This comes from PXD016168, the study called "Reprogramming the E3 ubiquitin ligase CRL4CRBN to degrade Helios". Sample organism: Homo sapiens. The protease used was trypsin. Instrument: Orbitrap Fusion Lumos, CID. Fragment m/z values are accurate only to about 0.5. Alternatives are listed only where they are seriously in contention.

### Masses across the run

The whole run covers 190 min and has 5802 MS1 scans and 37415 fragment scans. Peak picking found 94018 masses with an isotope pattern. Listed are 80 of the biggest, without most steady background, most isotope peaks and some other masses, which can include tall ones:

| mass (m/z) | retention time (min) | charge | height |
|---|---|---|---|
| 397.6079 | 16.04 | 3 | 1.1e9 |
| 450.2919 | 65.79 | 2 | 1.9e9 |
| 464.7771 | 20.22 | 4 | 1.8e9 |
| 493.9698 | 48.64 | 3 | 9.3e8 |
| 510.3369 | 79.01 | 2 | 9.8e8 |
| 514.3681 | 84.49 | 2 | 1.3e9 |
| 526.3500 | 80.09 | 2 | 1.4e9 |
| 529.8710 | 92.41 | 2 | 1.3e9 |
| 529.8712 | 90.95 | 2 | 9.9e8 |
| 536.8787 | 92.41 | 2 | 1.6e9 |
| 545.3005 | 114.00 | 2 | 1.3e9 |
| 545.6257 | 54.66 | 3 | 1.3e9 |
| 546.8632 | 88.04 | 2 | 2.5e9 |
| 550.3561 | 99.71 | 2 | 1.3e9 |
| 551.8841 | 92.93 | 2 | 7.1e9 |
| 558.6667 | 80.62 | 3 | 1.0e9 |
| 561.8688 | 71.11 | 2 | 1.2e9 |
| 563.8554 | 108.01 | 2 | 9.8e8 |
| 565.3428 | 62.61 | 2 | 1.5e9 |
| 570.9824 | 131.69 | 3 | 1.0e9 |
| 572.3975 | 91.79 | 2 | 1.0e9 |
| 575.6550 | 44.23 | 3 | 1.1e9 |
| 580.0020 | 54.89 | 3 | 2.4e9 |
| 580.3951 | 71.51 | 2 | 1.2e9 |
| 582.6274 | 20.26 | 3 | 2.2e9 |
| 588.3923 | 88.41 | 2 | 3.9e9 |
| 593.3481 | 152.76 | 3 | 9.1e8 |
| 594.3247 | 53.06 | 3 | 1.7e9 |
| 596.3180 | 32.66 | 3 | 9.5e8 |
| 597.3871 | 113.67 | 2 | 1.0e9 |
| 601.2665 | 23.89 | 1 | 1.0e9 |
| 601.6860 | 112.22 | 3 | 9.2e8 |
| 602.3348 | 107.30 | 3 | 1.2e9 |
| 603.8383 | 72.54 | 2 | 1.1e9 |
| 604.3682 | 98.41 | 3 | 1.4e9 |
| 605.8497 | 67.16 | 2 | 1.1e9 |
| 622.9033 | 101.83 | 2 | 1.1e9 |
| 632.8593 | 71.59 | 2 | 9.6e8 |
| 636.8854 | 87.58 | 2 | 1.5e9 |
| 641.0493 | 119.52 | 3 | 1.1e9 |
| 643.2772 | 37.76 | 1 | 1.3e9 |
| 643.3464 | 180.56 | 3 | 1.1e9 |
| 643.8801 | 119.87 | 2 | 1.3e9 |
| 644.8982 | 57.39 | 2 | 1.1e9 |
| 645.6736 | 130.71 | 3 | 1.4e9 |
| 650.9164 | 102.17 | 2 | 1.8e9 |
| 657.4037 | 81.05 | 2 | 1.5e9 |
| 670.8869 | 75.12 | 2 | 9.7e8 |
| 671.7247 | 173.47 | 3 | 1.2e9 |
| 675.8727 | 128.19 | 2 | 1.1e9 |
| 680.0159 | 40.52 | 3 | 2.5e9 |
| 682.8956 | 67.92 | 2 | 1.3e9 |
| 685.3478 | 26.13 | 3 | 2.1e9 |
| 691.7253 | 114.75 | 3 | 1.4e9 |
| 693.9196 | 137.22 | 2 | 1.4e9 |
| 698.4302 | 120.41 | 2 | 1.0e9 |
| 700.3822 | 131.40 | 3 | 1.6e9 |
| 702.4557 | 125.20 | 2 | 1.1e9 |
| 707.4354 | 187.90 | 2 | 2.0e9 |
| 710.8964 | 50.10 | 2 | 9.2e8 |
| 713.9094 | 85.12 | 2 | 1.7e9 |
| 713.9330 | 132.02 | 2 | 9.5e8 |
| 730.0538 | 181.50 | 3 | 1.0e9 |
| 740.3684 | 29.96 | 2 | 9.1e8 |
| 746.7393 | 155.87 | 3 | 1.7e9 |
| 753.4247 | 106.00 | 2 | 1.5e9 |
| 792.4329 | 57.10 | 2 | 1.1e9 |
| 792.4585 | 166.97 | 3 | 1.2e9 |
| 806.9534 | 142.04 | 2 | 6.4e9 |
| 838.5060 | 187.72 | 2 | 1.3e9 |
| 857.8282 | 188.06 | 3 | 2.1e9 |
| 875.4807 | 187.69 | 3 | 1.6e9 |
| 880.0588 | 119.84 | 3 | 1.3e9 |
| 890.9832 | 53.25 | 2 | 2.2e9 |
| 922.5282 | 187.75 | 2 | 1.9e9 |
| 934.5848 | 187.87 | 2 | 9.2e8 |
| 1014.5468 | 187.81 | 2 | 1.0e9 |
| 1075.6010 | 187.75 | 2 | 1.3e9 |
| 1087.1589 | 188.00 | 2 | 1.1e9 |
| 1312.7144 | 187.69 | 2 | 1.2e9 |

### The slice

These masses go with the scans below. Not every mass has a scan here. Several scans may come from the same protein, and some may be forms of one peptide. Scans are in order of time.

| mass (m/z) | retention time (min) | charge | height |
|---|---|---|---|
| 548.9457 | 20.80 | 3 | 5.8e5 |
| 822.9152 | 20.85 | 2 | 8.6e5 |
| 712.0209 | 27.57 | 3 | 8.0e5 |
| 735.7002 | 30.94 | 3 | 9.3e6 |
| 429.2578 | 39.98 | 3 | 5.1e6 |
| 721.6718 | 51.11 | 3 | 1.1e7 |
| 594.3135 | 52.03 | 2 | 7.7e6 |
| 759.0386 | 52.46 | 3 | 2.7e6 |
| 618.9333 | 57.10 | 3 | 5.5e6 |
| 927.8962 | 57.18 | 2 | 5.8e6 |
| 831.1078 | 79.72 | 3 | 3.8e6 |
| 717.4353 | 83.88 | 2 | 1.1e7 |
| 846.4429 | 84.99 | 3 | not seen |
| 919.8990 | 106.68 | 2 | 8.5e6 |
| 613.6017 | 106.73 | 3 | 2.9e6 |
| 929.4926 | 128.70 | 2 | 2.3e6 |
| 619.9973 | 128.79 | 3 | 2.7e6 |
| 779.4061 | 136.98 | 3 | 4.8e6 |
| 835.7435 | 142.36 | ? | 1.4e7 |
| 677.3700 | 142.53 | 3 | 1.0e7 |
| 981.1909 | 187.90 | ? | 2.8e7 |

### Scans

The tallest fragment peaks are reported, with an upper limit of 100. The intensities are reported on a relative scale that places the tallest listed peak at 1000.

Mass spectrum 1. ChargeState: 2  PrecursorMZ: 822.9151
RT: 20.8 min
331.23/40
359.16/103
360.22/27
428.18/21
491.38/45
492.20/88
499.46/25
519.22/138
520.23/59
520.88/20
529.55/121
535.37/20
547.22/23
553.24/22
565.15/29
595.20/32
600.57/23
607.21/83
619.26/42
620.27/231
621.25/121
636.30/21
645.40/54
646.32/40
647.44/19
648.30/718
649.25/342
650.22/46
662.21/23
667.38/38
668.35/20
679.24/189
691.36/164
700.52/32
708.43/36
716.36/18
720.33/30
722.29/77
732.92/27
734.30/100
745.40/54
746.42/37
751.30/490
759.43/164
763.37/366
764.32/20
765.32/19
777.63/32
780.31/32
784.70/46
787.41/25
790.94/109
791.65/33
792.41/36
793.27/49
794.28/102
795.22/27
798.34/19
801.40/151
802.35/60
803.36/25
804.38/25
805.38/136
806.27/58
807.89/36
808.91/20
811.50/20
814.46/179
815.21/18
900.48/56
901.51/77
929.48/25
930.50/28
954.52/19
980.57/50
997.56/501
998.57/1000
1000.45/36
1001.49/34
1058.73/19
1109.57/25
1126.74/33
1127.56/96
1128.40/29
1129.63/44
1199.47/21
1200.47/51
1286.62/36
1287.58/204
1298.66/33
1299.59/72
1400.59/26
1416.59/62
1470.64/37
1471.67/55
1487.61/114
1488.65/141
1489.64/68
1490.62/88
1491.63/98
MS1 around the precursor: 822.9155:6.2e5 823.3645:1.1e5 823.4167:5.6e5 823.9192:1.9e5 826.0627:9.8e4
Matches:
1. (+229.16)-EC(+57.02)EPPSAGAAVTAR, 0.99
Source protein: Endoplasmic reticulum junction formation protein lunapark (LNPK, Q9C0E8)
Explained peaks: 645.40 -> y7, 900.48 -> y10, 997.56 -> y11, 1286.62 -> y13, 359.16 -> b1, 519.22 -> b2, 648.30 -> b3, 745.40 -> b4, 929.48 -> b6, 1000.45 -> b7, 1199.47 -> b10, 1298.66 -> b11, 1470.64 -> b13, 428.18 -> y4-H2O, 980.57 -> y11-NH3, 1109.57 -> y12-NH3, 331.23 -> a1, 491.38 -> a2, 620.27 -> a3, 901.51 -> a6, 360.22 -> b1 iso1, 520.23 -> b2 iso1, 649.25 -> b3 iso1

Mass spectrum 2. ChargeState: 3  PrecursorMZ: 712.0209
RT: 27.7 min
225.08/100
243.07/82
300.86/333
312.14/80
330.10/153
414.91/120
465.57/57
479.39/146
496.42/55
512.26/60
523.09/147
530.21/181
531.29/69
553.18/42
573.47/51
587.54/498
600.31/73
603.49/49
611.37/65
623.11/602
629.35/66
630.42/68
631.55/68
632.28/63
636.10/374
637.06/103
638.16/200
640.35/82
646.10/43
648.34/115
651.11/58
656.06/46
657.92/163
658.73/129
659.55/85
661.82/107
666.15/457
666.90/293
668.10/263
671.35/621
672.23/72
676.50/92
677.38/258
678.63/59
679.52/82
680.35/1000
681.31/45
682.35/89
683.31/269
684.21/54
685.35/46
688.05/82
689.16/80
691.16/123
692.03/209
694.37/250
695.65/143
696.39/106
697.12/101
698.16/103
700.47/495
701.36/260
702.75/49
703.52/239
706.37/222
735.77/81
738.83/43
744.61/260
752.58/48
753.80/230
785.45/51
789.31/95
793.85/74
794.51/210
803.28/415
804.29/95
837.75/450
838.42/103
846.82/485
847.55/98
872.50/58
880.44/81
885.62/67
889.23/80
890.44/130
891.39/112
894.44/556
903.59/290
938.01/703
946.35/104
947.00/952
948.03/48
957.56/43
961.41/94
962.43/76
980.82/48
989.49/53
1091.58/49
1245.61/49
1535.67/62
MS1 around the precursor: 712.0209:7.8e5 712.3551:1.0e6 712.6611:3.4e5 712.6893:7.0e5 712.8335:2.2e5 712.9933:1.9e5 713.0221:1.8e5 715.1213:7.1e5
Matches:
1. (+229.16)-RVDVEESEASSSVSISHS, 0.99
Source protein: Lamin-B1 (LMNB1, P20700)
Explained peaks: 243.07 -> y2, 330.10 -> y3, 530.21 -> y5, 629.35 -> y6, 890.44 -> y9, 961.41 -> y10, 600.31 -> b3, 300.86 -> b3^2, 414.91 -> b5^2, 957.56 -> b6, 479.39 -> b6^2, 523.09 -> b7^2, 587.54 -> b8^2, 623.11 -> b9^2, 666.15 -> b10^2, 753.80 -> b12^2, 846.82 -> b14^2, 946.35 -> b16^2, 677.38 -> b17^3, 225.08 -> y2-H2O, 312.14 -> y3-H2O, 512.26 -> y5-H2O, 611.37 -> y6-H2O, 785.45 -> y8-H2O, 872.50 -> y9-H2O, 682.35 -> b4-NH3, 744.61 -> b12-H2O^2, 793.85 -> b13-H2O^2, 803.28 -> y8 or b13^2, 894.44 -> b15-H2O^2 or b15-NH3^2, 706.37 -> prec-H2O^3, 531.29 -> y5 iso1

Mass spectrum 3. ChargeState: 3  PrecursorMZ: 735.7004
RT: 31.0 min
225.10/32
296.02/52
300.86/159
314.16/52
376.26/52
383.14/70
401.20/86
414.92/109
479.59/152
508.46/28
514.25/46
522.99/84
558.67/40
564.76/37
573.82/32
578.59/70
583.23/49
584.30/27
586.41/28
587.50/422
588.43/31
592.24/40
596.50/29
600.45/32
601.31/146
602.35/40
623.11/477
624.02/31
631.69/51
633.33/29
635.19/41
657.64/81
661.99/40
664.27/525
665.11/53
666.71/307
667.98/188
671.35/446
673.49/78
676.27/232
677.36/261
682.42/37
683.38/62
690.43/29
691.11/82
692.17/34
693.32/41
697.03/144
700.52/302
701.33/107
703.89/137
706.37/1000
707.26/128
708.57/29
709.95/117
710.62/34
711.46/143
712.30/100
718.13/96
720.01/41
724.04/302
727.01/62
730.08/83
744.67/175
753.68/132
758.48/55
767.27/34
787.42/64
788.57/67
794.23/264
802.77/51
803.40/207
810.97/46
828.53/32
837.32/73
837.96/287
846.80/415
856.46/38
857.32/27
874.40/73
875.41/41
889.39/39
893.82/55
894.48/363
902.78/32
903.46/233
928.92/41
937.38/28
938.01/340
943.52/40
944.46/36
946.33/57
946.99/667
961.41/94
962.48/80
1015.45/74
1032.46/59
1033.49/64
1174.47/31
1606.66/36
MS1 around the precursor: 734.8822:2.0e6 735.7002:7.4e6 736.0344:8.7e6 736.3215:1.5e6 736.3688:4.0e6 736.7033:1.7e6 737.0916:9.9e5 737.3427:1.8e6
Relative to scan 2, the neutral mass is about 71.04 Da heavier. Shared peaks include that scan's b3^2, b5^2, b6^2, b7^2, b8^2, b9^2, b14^2 and b17^3. Moved by the same mass: that scan's y2 to 314.16 (y3 here), y3 to 401.20 (y4 here), y5 to 601.31 (y6 here), y6 to 700.52 (y7 here), y9 to 961.41 (y10 here).
Matches:
1. (+229.16)-RVDVEESEASSSVSISHSA, 0.99
Source protein: Lamin-B1 (LMNB1, P20700)
Explained peaks: 314.16 -> y3, 401.20 -> y4, 514.25 -> y5, 601.31 -> y6, 700.52 -> y7, 787.42 -> y8, 874.40 -> y9, 961.41 -> y10, 1032.46 -> y11, 600.45 -> b3, 300.86 -> b3^2, 828.53 -> b5, 414.92 -> b5^2, 479.59 -> b6^2, 522.99 -> b7^2, 587.50 -> b8^2, 623.11 -> b9^2, 666.71 -> b10^2, 709.95 -> b11^2, 846.80 -> b14^2, 677.36 -> b17^3, 706.37 -> b18^3, 383.14 -> y4-H2O, 753.68 -> b12^2 or y15^2, 803.40 -> y16^2 or b13^2, 730.08 -> prec-H2O^3, 602.35 -> y6 iso1, 701.33 -> y7 iso1, 875.41 -> y9 iso1

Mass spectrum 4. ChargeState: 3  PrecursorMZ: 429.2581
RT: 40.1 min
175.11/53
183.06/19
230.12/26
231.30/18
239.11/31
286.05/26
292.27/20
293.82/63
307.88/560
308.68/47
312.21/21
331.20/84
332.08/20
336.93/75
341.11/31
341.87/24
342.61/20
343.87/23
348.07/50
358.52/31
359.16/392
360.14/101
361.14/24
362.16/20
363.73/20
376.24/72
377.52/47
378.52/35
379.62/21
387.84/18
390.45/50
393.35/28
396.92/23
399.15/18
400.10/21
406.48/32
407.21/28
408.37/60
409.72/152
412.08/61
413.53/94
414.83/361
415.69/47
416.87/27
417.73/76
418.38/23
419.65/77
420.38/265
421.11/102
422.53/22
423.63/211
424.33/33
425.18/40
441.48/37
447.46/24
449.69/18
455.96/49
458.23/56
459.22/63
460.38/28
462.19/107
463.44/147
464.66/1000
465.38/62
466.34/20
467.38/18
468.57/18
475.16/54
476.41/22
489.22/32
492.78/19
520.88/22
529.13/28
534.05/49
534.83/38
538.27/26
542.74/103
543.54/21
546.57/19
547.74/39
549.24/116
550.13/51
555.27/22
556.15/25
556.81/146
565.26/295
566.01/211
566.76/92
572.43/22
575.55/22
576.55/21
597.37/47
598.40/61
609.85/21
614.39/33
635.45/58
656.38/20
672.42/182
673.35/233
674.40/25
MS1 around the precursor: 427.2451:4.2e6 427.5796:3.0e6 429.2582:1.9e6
Matches:
1. (+229.16)-EVRPITWR, 0.99
Source protein: TBC1 domain family member 22B (TBC1D22B, Q9NU19)
Explained peaks: 175.11 -> y1, 462.19 -> y3, 672.42 -> y5, 414.83 -> y6^2, 464.66 -> y7^2, 359.16 -> b1, 458.23 -> b2, 614.39 -> b3, 307.88 -> b3^2, 463.44 -> b6^2, 556.81 -> b7^2, 331.20 -> a1, 360.14 -> b1 iso1

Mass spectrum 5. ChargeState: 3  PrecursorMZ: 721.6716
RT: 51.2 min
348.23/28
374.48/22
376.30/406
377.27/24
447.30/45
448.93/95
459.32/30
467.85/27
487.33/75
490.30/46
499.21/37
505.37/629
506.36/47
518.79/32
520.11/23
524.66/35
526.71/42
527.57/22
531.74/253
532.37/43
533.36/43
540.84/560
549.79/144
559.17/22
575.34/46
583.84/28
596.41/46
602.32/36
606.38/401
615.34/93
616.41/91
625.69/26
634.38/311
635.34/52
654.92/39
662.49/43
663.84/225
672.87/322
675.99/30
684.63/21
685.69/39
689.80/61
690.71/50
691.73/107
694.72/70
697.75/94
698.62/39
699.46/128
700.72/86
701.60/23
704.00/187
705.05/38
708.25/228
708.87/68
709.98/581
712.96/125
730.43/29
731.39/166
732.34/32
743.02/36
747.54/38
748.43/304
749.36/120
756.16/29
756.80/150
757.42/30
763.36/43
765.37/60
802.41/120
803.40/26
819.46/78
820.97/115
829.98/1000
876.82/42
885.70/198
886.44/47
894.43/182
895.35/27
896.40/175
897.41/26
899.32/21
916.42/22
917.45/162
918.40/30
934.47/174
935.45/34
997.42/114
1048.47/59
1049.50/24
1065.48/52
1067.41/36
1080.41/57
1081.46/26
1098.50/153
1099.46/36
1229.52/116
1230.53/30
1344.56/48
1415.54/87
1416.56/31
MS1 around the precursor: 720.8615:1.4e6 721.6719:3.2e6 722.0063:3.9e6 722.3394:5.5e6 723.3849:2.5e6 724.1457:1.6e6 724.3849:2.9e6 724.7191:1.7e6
Matches:
1. (+229.16)-QEDFM(+15.99)TTMDANEEK(+229.16), 0.99
Source protein: Spectrin beta chain, non-erythrocytic 1 (SPTBN1, Q01082)
Explained peaks: 376.30 -> y1, 505.37 -> y2, 634.38 -> y3, 748.43 -> y4, 819.46 -> y5, 934.47 -> y6, 1065.48 -> y7, 533.36 -> y7^2, 583.84 -> y8^2, 602.32 -> b3, 896.40 -> b5, 448.93 -> b5^2, 997.42 -> b6, 1098.50 -> b7, 549.79 -> b7^2, 1229.52 -> b8, 615.34 -> b8^2, 1344.56 -> b9, 672.87 -> b9^2, 1415.54 -> b10, 765.37 -> b11^2, 829.98 -> b12^2, 730.43 -> y4-H2O, 802.41 -> y5-NH3, 916.42 -> y6-H2O, 917.45 -> y6-NH3, 540.84 -> b7-H2O^2, 606.38 -> b8-H2O^2, 663.84 -> b9-H2O^2, 820.97 -> b12-H2O^2, 459.32 -> a2, 699.46 -> b10-H2O^2 or y10-NH3^2, 708.25 -> b10^2 or y10^2, 731.39 -> b4-H2O or y4-NH3, 756.80 -> b11-H2O^2 or b11-NH3^2, 894.43 -> b13^2 or y13-H2O^2, 377.27 -> y1 iso1, 506.36 -> y2 iso1, 635.34 -> y3 iso1, 803.40 -> y5-NH3 iso1, 897.41 -> b5 iso1, 918.40 -> y6-NH3 iso1, 935.45 -> y6 iso1, 1099.46 -> b7 iso1, 1230.53 -> b8 iso1, 1416.56 -> b10 iso1

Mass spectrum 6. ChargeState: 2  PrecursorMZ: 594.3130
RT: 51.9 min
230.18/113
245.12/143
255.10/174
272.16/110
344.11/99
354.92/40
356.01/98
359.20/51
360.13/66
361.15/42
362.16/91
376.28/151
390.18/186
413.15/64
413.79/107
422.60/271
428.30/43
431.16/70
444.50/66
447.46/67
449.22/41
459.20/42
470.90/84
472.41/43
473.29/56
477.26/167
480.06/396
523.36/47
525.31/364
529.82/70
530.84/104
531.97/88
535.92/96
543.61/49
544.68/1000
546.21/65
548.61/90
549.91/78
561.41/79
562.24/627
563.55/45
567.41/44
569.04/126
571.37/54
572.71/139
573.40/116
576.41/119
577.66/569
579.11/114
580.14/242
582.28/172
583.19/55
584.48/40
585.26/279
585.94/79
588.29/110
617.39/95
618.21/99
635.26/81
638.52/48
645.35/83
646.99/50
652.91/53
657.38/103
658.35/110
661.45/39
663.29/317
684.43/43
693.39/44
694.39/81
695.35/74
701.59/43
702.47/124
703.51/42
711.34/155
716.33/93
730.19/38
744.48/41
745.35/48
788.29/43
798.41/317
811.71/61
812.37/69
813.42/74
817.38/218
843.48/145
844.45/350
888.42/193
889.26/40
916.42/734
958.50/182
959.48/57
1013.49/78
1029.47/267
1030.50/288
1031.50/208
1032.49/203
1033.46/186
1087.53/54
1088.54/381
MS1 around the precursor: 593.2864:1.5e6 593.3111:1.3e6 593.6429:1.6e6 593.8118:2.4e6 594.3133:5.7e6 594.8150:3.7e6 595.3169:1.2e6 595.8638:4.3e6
Matches:
1. (+229.16)-C(+57.02)SWPGVPR, 0.99
Source protein: TBC1 domain family member 22B (TBC1D22B, Q9NU19)
Explained peaks: 272.16 -> y2, 428.30 -> y4, 525.31 -> y5, 711.34 -> y6, 798.41 -> y7, 390.18 -> b1, 477.26 -> b2, 663.29 -> b3, 817.38 -> b5, 916.42 -> b6, 1013.49 -> b7, 255.10 -> y2-NH3, 693.39 -> y6-H2O, 694.39 -> y6-NH3, 459.20 -> b2-H2O, 645.35 -> b3-H2O, 362.16 -> a1, 449.22 -> a2, 635.26 -> a3, 888.42 -> a6, 585.26 -> prec-H2O^2

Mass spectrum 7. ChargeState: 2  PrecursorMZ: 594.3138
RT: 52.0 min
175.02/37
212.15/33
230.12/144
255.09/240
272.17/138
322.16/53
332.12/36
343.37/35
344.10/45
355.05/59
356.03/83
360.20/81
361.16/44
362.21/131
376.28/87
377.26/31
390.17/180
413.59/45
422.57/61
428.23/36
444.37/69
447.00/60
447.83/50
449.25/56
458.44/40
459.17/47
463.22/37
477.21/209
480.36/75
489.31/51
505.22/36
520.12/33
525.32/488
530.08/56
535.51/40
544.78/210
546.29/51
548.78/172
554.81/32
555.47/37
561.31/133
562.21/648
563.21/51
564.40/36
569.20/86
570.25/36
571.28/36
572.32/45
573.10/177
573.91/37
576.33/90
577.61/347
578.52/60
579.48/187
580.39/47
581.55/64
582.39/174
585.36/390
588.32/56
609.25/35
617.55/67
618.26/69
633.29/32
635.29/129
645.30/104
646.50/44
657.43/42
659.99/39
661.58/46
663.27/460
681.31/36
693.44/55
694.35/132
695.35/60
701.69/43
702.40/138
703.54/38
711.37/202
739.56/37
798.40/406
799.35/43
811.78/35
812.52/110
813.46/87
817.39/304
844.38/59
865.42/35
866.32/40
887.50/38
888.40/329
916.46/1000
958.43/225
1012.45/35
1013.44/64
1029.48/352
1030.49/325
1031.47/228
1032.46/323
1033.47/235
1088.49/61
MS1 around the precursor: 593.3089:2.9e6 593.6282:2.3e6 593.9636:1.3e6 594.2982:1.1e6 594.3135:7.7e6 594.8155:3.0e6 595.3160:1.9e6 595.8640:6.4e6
The same precursor as scan 6 and at about the same time. The peaks in common include scan 6's b5, b6, b7, y2, y4, y5, y6 and y7.
Matches:
1. (+229.16)-C(+57.02)SWPGVPR, 0.99
Source protein: TBC1 domain family member 22B (TBC1D22B, Q9NU19)
Explained peaks: 175.02 -> y1, 272.17 -> y2, 428.23 -> y4, 525.32 -> y5, 711.37 -> y6, 798.40 -> y7, 390.17 -> b1, 477.21 -> b2, 663.27 -> b3, 817.39 -> b5, 916.46 -> b6, 1013.44 -> b7, 255.09 -> y2-NH3, 694.35 -> y6-NH3, 459.17 -> b2-H2O, 645.30 -> b3-H2O, 362.21 -> a1, 449.25 -> a2, 635.29 -> a3, 585.36 -> prec-H2O^2, 646.50 -> b3-H2O iso1, 695.35 -> y6-NH3 iso1

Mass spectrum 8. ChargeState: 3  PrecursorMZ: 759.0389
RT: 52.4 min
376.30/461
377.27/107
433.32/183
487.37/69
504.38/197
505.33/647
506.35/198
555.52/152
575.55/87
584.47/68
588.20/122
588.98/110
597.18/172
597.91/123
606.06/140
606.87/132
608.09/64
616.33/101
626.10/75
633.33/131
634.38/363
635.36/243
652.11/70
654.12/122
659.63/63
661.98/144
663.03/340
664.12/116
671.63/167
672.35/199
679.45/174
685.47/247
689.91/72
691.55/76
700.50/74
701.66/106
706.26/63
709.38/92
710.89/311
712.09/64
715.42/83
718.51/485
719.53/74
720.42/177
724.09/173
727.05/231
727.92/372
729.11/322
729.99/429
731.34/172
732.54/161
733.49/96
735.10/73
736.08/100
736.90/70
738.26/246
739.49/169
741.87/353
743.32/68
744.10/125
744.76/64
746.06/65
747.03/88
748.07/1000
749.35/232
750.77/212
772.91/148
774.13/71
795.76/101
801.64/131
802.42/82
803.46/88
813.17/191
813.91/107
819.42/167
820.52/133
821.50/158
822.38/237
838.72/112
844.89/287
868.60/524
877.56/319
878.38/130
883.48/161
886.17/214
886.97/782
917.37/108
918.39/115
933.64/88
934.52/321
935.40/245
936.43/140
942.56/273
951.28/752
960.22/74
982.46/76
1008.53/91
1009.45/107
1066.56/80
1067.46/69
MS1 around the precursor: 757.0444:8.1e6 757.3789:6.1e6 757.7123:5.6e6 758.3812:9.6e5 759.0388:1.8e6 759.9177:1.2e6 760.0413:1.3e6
Compared with scan 5, this peptide measures about 112.10 Da heavier. Recurring here: that scan's y1, y2, y3, y5 and y6. Shifted by that mass, divided by the ion's charge: that scan's b5 to 1008.53 (b6 here), b7^2 to 606.06 (b8^2 here), b8^2 to 671.63 (b9^2 here), b11^2 to 821.50 (b12^2 here).
Matches:
1. K(+229.16)QEDFMTTMDANEEK(+229.16), 0.90
2. (+229.16)-KQEDFMTTMDANEEK(+229.16), 0.05
Too few site-determining ions to place the modification firmly.
Source protein: Spectrin beta chain, non-erythrocytic 1 (SPTBN1, Q01082)
Explained peaks under the best match: 376.30 -> y1, 505.33 -> y2, 634.38 -> y3, 819.42 -> y5, 934.52 -> y6, 877.56 -> b5, 1008.53 -> b6, 555.52 -> b7^2, 606.06 -> b8^2, 671.63 -> b9^2, 821.50 -> b12^2, 487.37 -> y2-H2O, 616.33 -> y3-H2O, 377.27 -> y1 iso1, 506.35 -> y2 iso1, 878.38 -> b5 iso1, 935.40 -> y6 iso1

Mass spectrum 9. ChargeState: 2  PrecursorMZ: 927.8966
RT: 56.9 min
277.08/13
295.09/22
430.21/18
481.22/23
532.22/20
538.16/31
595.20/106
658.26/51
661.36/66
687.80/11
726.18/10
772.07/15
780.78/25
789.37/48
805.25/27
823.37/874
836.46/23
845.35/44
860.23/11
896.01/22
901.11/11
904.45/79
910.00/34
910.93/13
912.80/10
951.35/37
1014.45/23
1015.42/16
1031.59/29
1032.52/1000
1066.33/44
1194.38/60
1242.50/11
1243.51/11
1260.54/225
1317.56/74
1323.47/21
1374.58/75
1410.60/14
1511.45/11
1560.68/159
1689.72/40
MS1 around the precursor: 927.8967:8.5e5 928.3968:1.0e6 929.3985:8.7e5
Matches:
1. (+229.16)-NTSEQDQPMGGWEM(+15.99), 0.99
Source protein: Lamin-B1 (LMNB1, P20700)
Explained peaks: 295.09 -> y2, 481.22 -> y3, 538.16 -> y4, 595.20 -> y5, 726.18 -> y6, 823.37 -> y7, 951.35 -> y8, 1066.33 -> y9, 1194.38 -> y10, 1323.47 -> y11, 661.36 -> b4, 789.37 -> b5, 904.45 -> b6, 1032.52 -> b7, 1260.54 -> b9, 1317.56 -> b10, 1374.58 -> b11, 1560.68 -> b12, 1689.72 -> b13, 277.08 -> y2-H2O, 805.25 -> y7-H2O, 1014.45 -> b7-H2O, 1242.50 -> b9-H2O, 1243.51 -> b9-NH3

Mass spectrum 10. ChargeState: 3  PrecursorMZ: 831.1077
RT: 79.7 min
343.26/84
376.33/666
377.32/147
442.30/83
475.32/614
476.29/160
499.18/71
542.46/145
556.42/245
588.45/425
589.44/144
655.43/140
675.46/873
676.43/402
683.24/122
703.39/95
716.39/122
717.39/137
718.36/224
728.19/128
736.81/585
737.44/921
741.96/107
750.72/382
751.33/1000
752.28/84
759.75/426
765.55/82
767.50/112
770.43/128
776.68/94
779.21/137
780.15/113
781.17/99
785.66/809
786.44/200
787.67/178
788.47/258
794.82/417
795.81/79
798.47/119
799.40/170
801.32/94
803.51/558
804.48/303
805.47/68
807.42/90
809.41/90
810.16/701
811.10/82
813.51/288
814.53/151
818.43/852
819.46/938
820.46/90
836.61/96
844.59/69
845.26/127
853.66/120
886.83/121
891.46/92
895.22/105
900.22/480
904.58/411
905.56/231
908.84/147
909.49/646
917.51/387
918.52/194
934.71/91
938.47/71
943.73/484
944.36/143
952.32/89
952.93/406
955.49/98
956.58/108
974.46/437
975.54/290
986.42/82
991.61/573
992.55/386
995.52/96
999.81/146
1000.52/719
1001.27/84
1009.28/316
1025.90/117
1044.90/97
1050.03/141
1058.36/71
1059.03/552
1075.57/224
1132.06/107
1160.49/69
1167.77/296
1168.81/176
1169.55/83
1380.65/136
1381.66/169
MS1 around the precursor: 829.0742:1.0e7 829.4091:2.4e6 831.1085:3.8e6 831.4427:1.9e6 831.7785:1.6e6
Matches:
1. (+229.16)-IVSSSDVGHD(-18.01)EYSTQSLVK(+229.16), 0.70
2. (+229.16)-IVSSSDVGHDE(-18.01)YSTQSLVK(+229.16), 0.15
Too few site-determining ions to place the modification firmly.
Source protein: Spectrin beta chain, non-erythrocytic 1 (SPTBN1, Q01082)
Explained peaks under the best match: 376.33 -> y1, 475.32 -> y2, 588.45 -> y3, 675.46 -> y4, 803.51 -> y5, 904.58 -> y6, 991.61 -> y7, 1380.65 -> y10, 759.75 -> y11^2, 895.22 -> y14^2, 938.47 -> y15^2, 343.26 -> b1, 442.30 -> b2, 703.39 -> b5, 818.43 -> b6, 917.51 -> b7, 974.46 -> b8, 556.42 -> b9^2, 751.33 -> b12^2, 794.82 -> b13^2, 908.84 -> b15^2, 952.93 -> b16^2, 1009.28 -> b17^2, 1058.36 -> b18^2, 741.96 -> b12-H2O^2, 377.32 -> y1 iso1, 476.29 -> y2 iso1, 589.44 -> y3 iso1, 676.43 -> y4 iso1, 804.48 -> y5 iso1, 905.56 -> y6 iso1, 918.52 -> b7 iso1, 975.54 -> b8 iso1, 992.55 -> y7 iso1

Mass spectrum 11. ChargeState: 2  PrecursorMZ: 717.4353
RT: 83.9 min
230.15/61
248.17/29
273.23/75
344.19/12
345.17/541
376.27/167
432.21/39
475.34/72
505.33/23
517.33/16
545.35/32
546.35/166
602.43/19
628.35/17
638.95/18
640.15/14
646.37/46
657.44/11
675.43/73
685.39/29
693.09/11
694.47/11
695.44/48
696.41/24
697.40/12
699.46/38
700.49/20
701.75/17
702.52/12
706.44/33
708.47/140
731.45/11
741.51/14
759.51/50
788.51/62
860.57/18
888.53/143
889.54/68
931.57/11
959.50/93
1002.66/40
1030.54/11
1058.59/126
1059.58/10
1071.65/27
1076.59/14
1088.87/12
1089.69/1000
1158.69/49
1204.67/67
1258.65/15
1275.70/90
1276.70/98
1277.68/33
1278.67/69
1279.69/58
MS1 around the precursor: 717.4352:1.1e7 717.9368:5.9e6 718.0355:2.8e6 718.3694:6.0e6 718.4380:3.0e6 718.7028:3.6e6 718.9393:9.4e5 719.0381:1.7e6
Matches:
1. (+229.16)-DSITLLDAK(+229.16), 0.99
Source protein: Mdm2-binding protein (MTBP, Q96DY7)
Explained peaks: 376.27 -> y1, 675.43 -> y4, 788.51 -> y5, 1002.66 -> y7, 1089.69 -> y8, 345.17 -> b1, 432.21 -> b2, 646.37 -> b4, 759.51 -> b5, 1058.59 -> b8, 1071.65 -> y8-H2O, 628.35 -> b4-H2O, 517.33 -> a3, 959.50 -> a7, 708.47 -> prec-H2O^2, 1059.58 -> b8 iso1

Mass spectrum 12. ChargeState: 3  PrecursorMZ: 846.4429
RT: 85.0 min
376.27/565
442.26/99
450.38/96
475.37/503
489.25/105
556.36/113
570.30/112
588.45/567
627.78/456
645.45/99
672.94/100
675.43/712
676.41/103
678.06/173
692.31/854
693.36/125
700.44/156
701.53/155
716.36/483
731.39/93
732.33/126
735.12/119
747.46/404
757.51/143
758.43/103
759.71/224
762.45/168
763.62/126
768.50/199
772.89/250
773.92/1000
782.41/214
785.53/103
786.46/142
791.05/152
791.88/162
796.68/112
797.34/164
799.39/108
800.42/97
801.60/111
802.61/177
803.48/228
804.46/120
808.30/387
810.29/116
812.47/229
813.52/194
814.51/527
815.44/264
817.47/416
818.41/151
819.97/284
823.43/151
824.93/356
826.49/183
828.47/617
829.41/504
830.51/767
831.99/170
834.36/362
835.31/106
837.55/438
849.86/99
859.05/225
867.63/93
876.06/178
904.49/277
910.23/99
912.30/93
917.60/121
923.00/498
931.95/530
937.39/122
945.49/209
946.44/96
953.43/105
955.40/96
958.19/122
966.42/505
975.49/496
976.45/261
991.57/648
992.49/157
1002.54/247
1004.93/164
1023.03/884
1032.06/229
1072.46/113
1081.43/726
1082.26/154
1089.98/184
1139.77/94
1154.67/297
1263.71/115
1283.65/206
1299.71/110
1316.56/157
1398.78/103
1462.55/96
Matches:
1. (+229.16)-IVSS(+27.99)SDVGHDEYSTQSLVK(+229.16), 0.35
2. (+229.16)-IVSSS(+27.99)DVGHDEYSTQSLVK(+229.16), 0.35
3. (+229.16)-IVS(+27.99)SSDVGHDEYSTQSLVK(+229.16), 0.10
4. none of these, 0.20
Too few site-determining ions to place the modification firmly.
Source protein: Spectrin beta chain, non-erythrocytic 1 (SPTBN1, Q01082)
Explained peaks under the best match: 376.27 -> y1, 475.37 -> y2, 588.45 -> y3, 675.43 -> y4, 803.48 -> y5, 991.57 -> y7, 1154.67 -> y8, 1283.65 -> y9, 1398.78 -> y10, 768.50 -> y11^2, 1004.93 -> y16^2, 442.26 -> b2, 731.39 -> b5, 945.49 -> b7, 1002.54 -> b8, 570.30 -> b9^2, 627.78 -> b10^2, 692.31 -> b11^2, 773.92 -> b12^2, 817.47 -> b13^2, 931.95 -> b15^2, 975.49 -> b16^2, 1032.06 -> b17^2, 1081.43 -> b18^2, 785.53 -> y5-H2O, 786.46 -> y5-NH3, 828.47 -> b6-H2O, 859.05 -> b14-H2O^2, 923.00 -> b15-H2O^2, 966.42 -> b16-H2O^2, 1023.03 -> b17-H2O^2, 676.41 -> y4 iso1, 804.46 -> y5 iso1, 946.44 -> b7 iso1, 992.49 -> y7 iso1

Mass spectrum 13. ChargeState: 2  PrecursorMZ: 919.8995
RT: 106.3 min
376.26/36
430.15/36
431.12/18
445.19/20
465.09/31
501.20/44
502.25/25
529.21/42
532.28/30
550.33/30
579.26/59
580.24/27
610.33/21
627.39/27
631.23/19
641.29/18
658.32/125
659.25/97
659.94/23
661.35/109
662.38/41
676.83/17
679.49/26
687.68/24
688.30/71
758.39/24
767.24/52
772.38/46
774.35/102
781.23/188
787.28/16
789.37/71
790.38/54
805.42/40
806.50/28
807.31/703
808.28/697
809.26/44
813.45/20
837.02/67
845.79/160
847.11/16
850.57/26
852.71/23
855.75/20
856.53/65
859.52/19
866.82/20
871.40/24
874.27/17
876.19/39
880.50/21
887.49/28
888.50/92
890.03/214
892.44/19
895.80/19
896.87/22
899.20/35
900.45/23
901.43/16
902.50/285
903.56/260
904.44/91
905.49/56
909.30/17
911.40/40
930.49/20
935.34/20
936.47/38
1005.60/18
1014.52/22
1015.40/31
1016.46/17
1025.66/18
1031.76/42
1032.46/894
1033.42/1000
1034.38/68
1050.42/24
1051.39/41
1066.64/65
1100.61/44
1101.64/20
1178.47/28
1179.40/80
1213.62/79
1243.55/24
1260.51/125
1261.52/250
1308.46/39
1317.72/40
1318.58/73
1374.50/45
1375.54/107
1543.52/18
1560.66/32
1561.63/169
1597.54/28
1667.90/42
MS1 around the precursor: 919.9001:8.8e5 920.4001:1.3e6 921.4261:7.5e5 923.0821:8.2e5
Against scan 9, this peptide measures about 15.99 Da lighter. The peaks in common include that scan's b4, b6, b7, b9, b10, b11 and b12. Shifted by that mass: that scan's y3 to 465.09, y5 to 579.26, y7 to 807.31, y9 to 1050.42, y10 to 1178.47.
Matches:
1. (+229.16)-NTSEQDQPMGGWEM, 0.99
Source protein: Lamin-B1 (LMNB1, P20700)
Explained peaks: 465.09 -> y3, 579.26 -> y5, 807.31 -> y7, 1050.42 -> y9, 1178.47 -> y10, 532.28 -> b3, 661.35 -> b4, 904.44 -> b6, 1032.46 -> b7, 1260.51 -> b9, 1317.72 -> b10, 1374.50 -> b11, 1560.66 -> b12, 1033.42 -> y9-NH3, 772.38 -> b5-NH3, 887.49 -> b6-NH3, 1014.52 -> b7-H2O, 1015.40 -> b7-NH3, 1243.55 -> b9-NH3, 580.24 -> y5 iso1, 662.38 -> b4 iso1, 905.49 -> b6 iso1, 1016.46 -> b7-NH3 iso1, 1034.38 -> y9-NH3 iso1

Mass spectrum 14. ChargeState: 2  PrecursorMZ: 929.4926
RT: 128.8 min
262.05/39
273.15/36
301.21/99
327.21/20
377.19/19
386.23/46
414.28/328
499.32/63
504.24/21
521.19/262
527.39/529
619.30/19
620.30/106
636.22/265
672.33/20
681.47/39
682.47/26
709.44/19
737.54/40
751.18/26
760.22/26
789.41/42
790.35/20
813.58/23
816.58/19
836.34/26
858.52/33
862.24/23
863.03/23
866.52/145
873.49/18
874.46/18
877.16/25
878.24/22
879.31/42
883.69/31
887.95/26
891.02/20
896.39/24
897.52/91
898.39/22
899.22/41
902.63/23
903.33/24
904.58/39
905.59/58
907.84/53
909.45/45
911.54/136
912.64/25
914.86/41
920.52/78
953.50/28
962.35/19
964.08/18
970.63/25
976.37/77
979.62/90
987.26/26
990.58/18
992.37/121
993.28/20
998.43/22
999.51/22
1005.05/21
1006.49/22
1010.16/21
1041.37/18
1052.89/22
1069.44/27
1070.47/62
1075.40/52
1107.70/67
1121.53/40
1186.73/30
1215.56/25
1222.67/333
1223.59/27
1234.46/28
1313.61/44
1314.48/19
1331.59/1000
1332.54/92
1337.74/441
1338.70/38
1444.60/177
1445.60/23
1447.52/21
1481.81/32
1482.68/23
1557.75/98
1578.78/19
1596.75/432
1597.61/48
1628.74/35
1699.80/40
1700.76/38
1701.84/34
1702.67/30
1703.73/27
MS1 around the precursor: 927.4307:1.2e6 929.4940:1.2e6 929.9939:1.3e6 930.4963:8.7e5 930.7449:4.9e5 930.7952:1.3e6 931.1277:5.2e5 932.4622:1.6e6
Matches:
1. (+229.16)-ALLPLELQDDGSDSR, 0.99
Source protein: Vacuolar protein sorting-associated protein 72 homolog (VPS72, Q15906)
Explained peaks: 262.05 -> y2, 377.19 -> y3, 521.19 -> y5, 636.22 -> y6, 751.18 -> y7, 879.31 -> y8, 992.37 -> y9, 1121.53 -> y10, 1234.46 -> y11, 1331.59 -> y12, 1444.60 -> y13, 1557.75 -> y14, 301.21 -> b1, 414.28 -> b2, 527.39 -> b3, 737.54 -> b5, 866.52 -> b6, 979.62 -> b7, 1107.70 -> b8, 1222.67 -> b9, 1337.74 -> b10, 1481.81 -> b12, 1596.75 -> b13, 504.24 -> y5-NH3, 862.24 -> y8-NH3, 1313.61 -> y12-H2O, 1578.78 -> b13-H2O, 273.15 -> a1, 386.23 -> a2, 499.32 -> a3, 920.52 -> prec-H2O^2, 993.28 -> y9 iso1, 1223.59 -> b9 iso1, 1332.54 -> y12 iso1, 1338.70 -> b10 iso1, 1445.60 -> y13 iso1, 1482.68 -> b12 iso1, 1597.61 -> b13 iso1

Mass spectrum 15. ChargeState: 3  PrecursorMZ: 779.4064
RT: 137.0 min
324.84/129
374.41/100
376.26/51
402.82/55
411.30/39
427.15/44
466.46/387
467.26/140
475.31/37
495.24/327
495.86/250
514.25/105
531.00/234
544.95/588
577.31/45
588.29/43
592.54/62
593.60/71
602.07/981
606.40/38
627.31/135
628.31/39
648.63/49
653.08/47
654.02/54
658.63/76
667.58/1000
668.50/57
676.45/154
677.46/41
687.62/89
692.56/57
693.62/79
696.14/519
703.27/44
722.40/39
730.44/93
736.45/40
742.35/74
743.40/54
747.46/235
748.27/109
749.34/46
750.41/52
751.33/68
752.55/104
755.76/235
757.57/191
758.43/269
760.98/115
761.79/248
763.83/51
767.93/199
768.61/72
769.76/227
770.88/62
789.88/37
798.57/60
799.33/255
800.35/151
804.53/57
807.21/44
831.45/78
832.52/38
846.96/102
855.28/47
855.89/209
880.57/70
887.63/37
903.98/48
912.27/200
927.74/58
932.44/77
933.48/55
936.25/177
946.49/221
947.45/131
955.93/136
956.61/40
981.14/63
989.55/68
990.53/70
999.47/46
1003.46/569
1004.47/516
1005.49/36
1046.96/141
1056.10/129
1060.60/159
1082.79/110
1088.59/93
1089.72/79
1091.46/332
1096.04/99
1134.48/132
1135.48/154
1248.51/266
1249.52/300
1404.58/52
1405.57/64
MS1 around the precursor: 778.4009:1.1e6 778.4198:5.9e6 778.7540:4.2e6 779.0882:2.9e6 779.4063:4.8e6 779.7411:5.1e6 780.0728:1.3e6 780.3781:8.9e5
Matches:
1. (+229.16)-VHPLAGQGVNMGFGDISSLAH, 0.99
Source protein: Ubiquinone biosynthesis monooxygenase COQ6, mitochondrial (COQ6, Q9Y2Z9)
Explained peaks: 427.15 -> y4, 514.25 -> y5, 627.31 -> y6, 742.35 -> y7, 799.33 -> y8, 946.49 -> y9, 1003.46 -> y10, 1134.48 -> y11, 1248.51 -> y12, 1404.58 -> y14, 887.63 -> y18^2, 936.25 -> y19^2, 676.45 -> b4, 747.46 -> b5, 374.41 -> b5^2, 804.53 -> b6, 402.82 -> b6^2, 932.44 -> b7, 989.55 -> b8, 495.24 -> b8^2, 1088.59 -> b9, 544.95 -> b9^2, 602.07 -> b10^2, 667.58 -> b11^2, 696.14 -> b12^2, 769.76 -> b13^2, 855.89 -> b15^2, 912.27 -> b16^2, 955.93 -> b17^2, 1091.46 -> b20^2, 1060.60 -> a9, 466.46 -> b2 or b7^2, 628.31 -> y6 iso1, 677.46 -> b4 iso1, 748.27 -> b5 iso1, 800.35 -> y8 iso1, 933.48 -> b7 iso1, 947.45 -> y9 iso1, 1089.72 -> b9 iso1

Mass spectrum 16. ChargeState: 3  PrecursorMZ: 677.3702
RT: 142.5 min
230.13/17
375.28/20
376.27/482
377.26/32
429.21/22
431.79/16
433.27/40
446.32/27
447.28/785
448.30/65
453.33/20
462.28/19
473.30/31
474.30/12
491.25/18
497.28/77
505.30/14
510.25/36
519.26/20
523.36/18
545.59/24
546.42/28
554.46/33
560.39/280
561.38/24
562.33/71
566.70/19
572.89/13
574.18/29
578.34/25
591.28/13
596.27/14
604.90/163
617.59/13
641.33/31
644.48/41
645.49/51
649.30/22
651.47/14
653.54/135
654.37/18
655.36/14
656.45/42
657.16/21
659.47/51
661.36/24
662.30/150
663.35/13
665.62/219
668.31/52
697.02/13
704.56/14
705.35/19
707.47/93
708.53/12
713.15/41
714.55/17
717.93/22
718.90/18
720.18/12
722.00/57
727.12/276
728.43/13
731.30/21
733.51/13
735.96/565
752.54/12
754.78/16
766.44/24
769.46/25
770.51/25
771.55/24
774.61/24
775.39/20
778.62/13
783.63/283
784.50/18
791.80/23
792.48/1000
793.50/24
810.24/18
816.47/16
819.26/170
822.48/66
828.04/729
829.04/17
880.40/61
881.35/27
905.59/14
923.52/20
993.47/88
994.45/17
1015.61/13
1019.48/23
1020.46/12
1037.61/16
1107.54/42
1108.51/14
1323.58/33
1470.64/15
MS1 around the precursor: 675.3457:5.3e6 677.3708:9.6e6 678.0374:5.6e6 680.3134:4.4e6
Matches:
1. (+229.16)-NFSTSNLNTDFLAK(+229.16), 0.99
Source protein: Mdm2-binding protein (MTBP, Q96DY7)
Explained peaks: 376.27 -> y1, 447.28 -> y2, 560.39 -> y3, 707.47 -> y4, 822.48 -> y5, 923.52 -> y6, 1037.61 -> y7, 727.12 -> y11^2, 770.51 -> y12^2, 578.34 -> b3, 766.44 -> b5, 880.40 -> b6, 993.47 -> b7, 497.28 -> b7^2, 1107.54 -> b8, 554.46 -> b8^2, 604.90 -> b9^2, 1323.58 -> b10, 735.96 -> b11^2, 792.48 -> b12^2, 828.04 -> b13^2, 510.25 -> y7-H2O^2, 717.93 -> y11-H2O^2, 473.30 -> b2-H2O, 661.36 -> b4-H2O, 653.54 -> b10-H2O^2, 783.63 -> b12-H2O^2, 662.30 -> b10^2 or b4-NH3, 819.26 -> b13-H2O^2 or b13-NH3^2, 377.26 -> y1 iso1, 448.30 -> y2 iso1, 474.30 -> b2-H2O iso1, 561.38 -> y3 iso1, 708.53 -> y4 iso1, 881.35 -> b6 iso1, 994.45 -> b7 iso1, 1108.51 -> b8 iso1

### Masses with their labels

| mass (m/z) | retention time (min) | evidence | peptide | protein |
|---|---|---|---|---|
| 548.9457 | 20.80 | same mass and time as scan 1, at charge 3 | (+229.16)-EC(+57.02)EPPSAGAAVTAR | LNPK |
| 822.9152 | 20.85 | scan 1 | (+229.16)-EC(+57.02)EPPSAGAAVTAR | LNPK |
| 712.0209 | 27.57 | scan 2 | (+229.16)-RVDVEESEASSSVSISHS | LMNB1 |
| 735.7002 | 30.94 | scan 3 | (+229.16)-RVDVEESEASSSVSISHSA | LMNB1 |
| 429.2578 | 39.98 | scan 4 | (+229.16)-EVRPITWR | TBC1D22B |
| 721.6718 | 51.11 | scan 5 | (+229.16)-QEDFM(+15.99)TTMDANEEK(+229.16) | SPTBN1 |
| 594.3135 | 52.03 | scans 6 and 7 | (+229.16)-C(+57.02)SWPGVPR | TBC1D22B |
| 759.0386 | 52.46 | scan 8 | K(+229.16)QEDFMTTMDANEEK(+229.16) (site uncertain) | SPTBN1 |
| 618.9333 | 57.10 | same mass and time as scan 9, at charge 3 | (+229.16)-NTSEQDQPMGGWEM(+15.99) | LMNB1 |
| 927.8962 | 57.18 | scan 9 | (+229.16)-NTSEQDQPMGGWEM(+15.99) | LMNB1 |
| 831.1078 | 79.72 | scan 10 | (+229.16)-IVSSSDVGHD(-18.01)EYSTQSLVK(+229.16) (site uncertain) | SPTBN1 |
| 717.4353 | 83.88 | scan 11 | (+229.16)-DSITLLDAK(+229.16) | MTBP |
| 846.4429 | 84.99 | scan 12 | (+229.16)-IVSS(+27.99)SDVGHDEYSTQSLVK(+229.16) (site uncertain) | SPTBN1 |
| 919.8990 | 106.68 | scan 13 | (+229.16)-NTSEQDQPMGGWEM | LMNB1 |
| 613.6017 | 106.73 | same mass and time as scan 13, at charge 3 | (+229.16)-NTSEQDQPMGGWEM | LMNB1 |
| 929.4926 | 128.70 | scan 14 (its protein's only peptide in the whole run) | (+229.16)-ALLPLELQDDGSDSR | VPS72 (rests on one peptide) |
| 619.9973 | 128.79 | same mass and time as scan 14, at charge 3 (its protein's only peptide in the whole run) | (+229.16)-ALLPLELQDDGSDSR | VPS72 (rests on one peptide) |
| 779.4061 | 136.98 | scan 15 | (+229.16)-VHPLAGQGVNMGFGDISSLAH | COQ6 |
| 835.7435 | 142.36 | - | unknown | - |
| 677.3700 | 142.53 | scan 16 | (+229.16)-NFSTSNLNTDFLAK(+229.16) | MTBP |
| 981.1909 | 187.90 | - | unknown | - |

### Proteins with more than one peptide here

- Scans 2, 3, 9 and 13: 3 peptides of Lamin-B1 (LMNB1, P20700). These scans cover residues 418-436 and 458-471 of its 586 residues.
- Scans 4, 6 and 7: 2 peptides of TBC1 domain family member 22B (TBC1D22B, Q9NU19). These scans cover residues 206-221 of its 505 residues.
- Scans 5, 8, 10 and 12: 3 peptides of Spectrin beta chain, non-erythrocytic 1 (SPTBN1, Q01082). These scans cover residues 766-784 and 1210-1224 of its 2364 residues.
- Scans 11 and 16: 2 peptides of Mdm2-binding protein (MTBP, Q96DY7). These scans cover residues 268-281 and 596-604 of its 904 residues.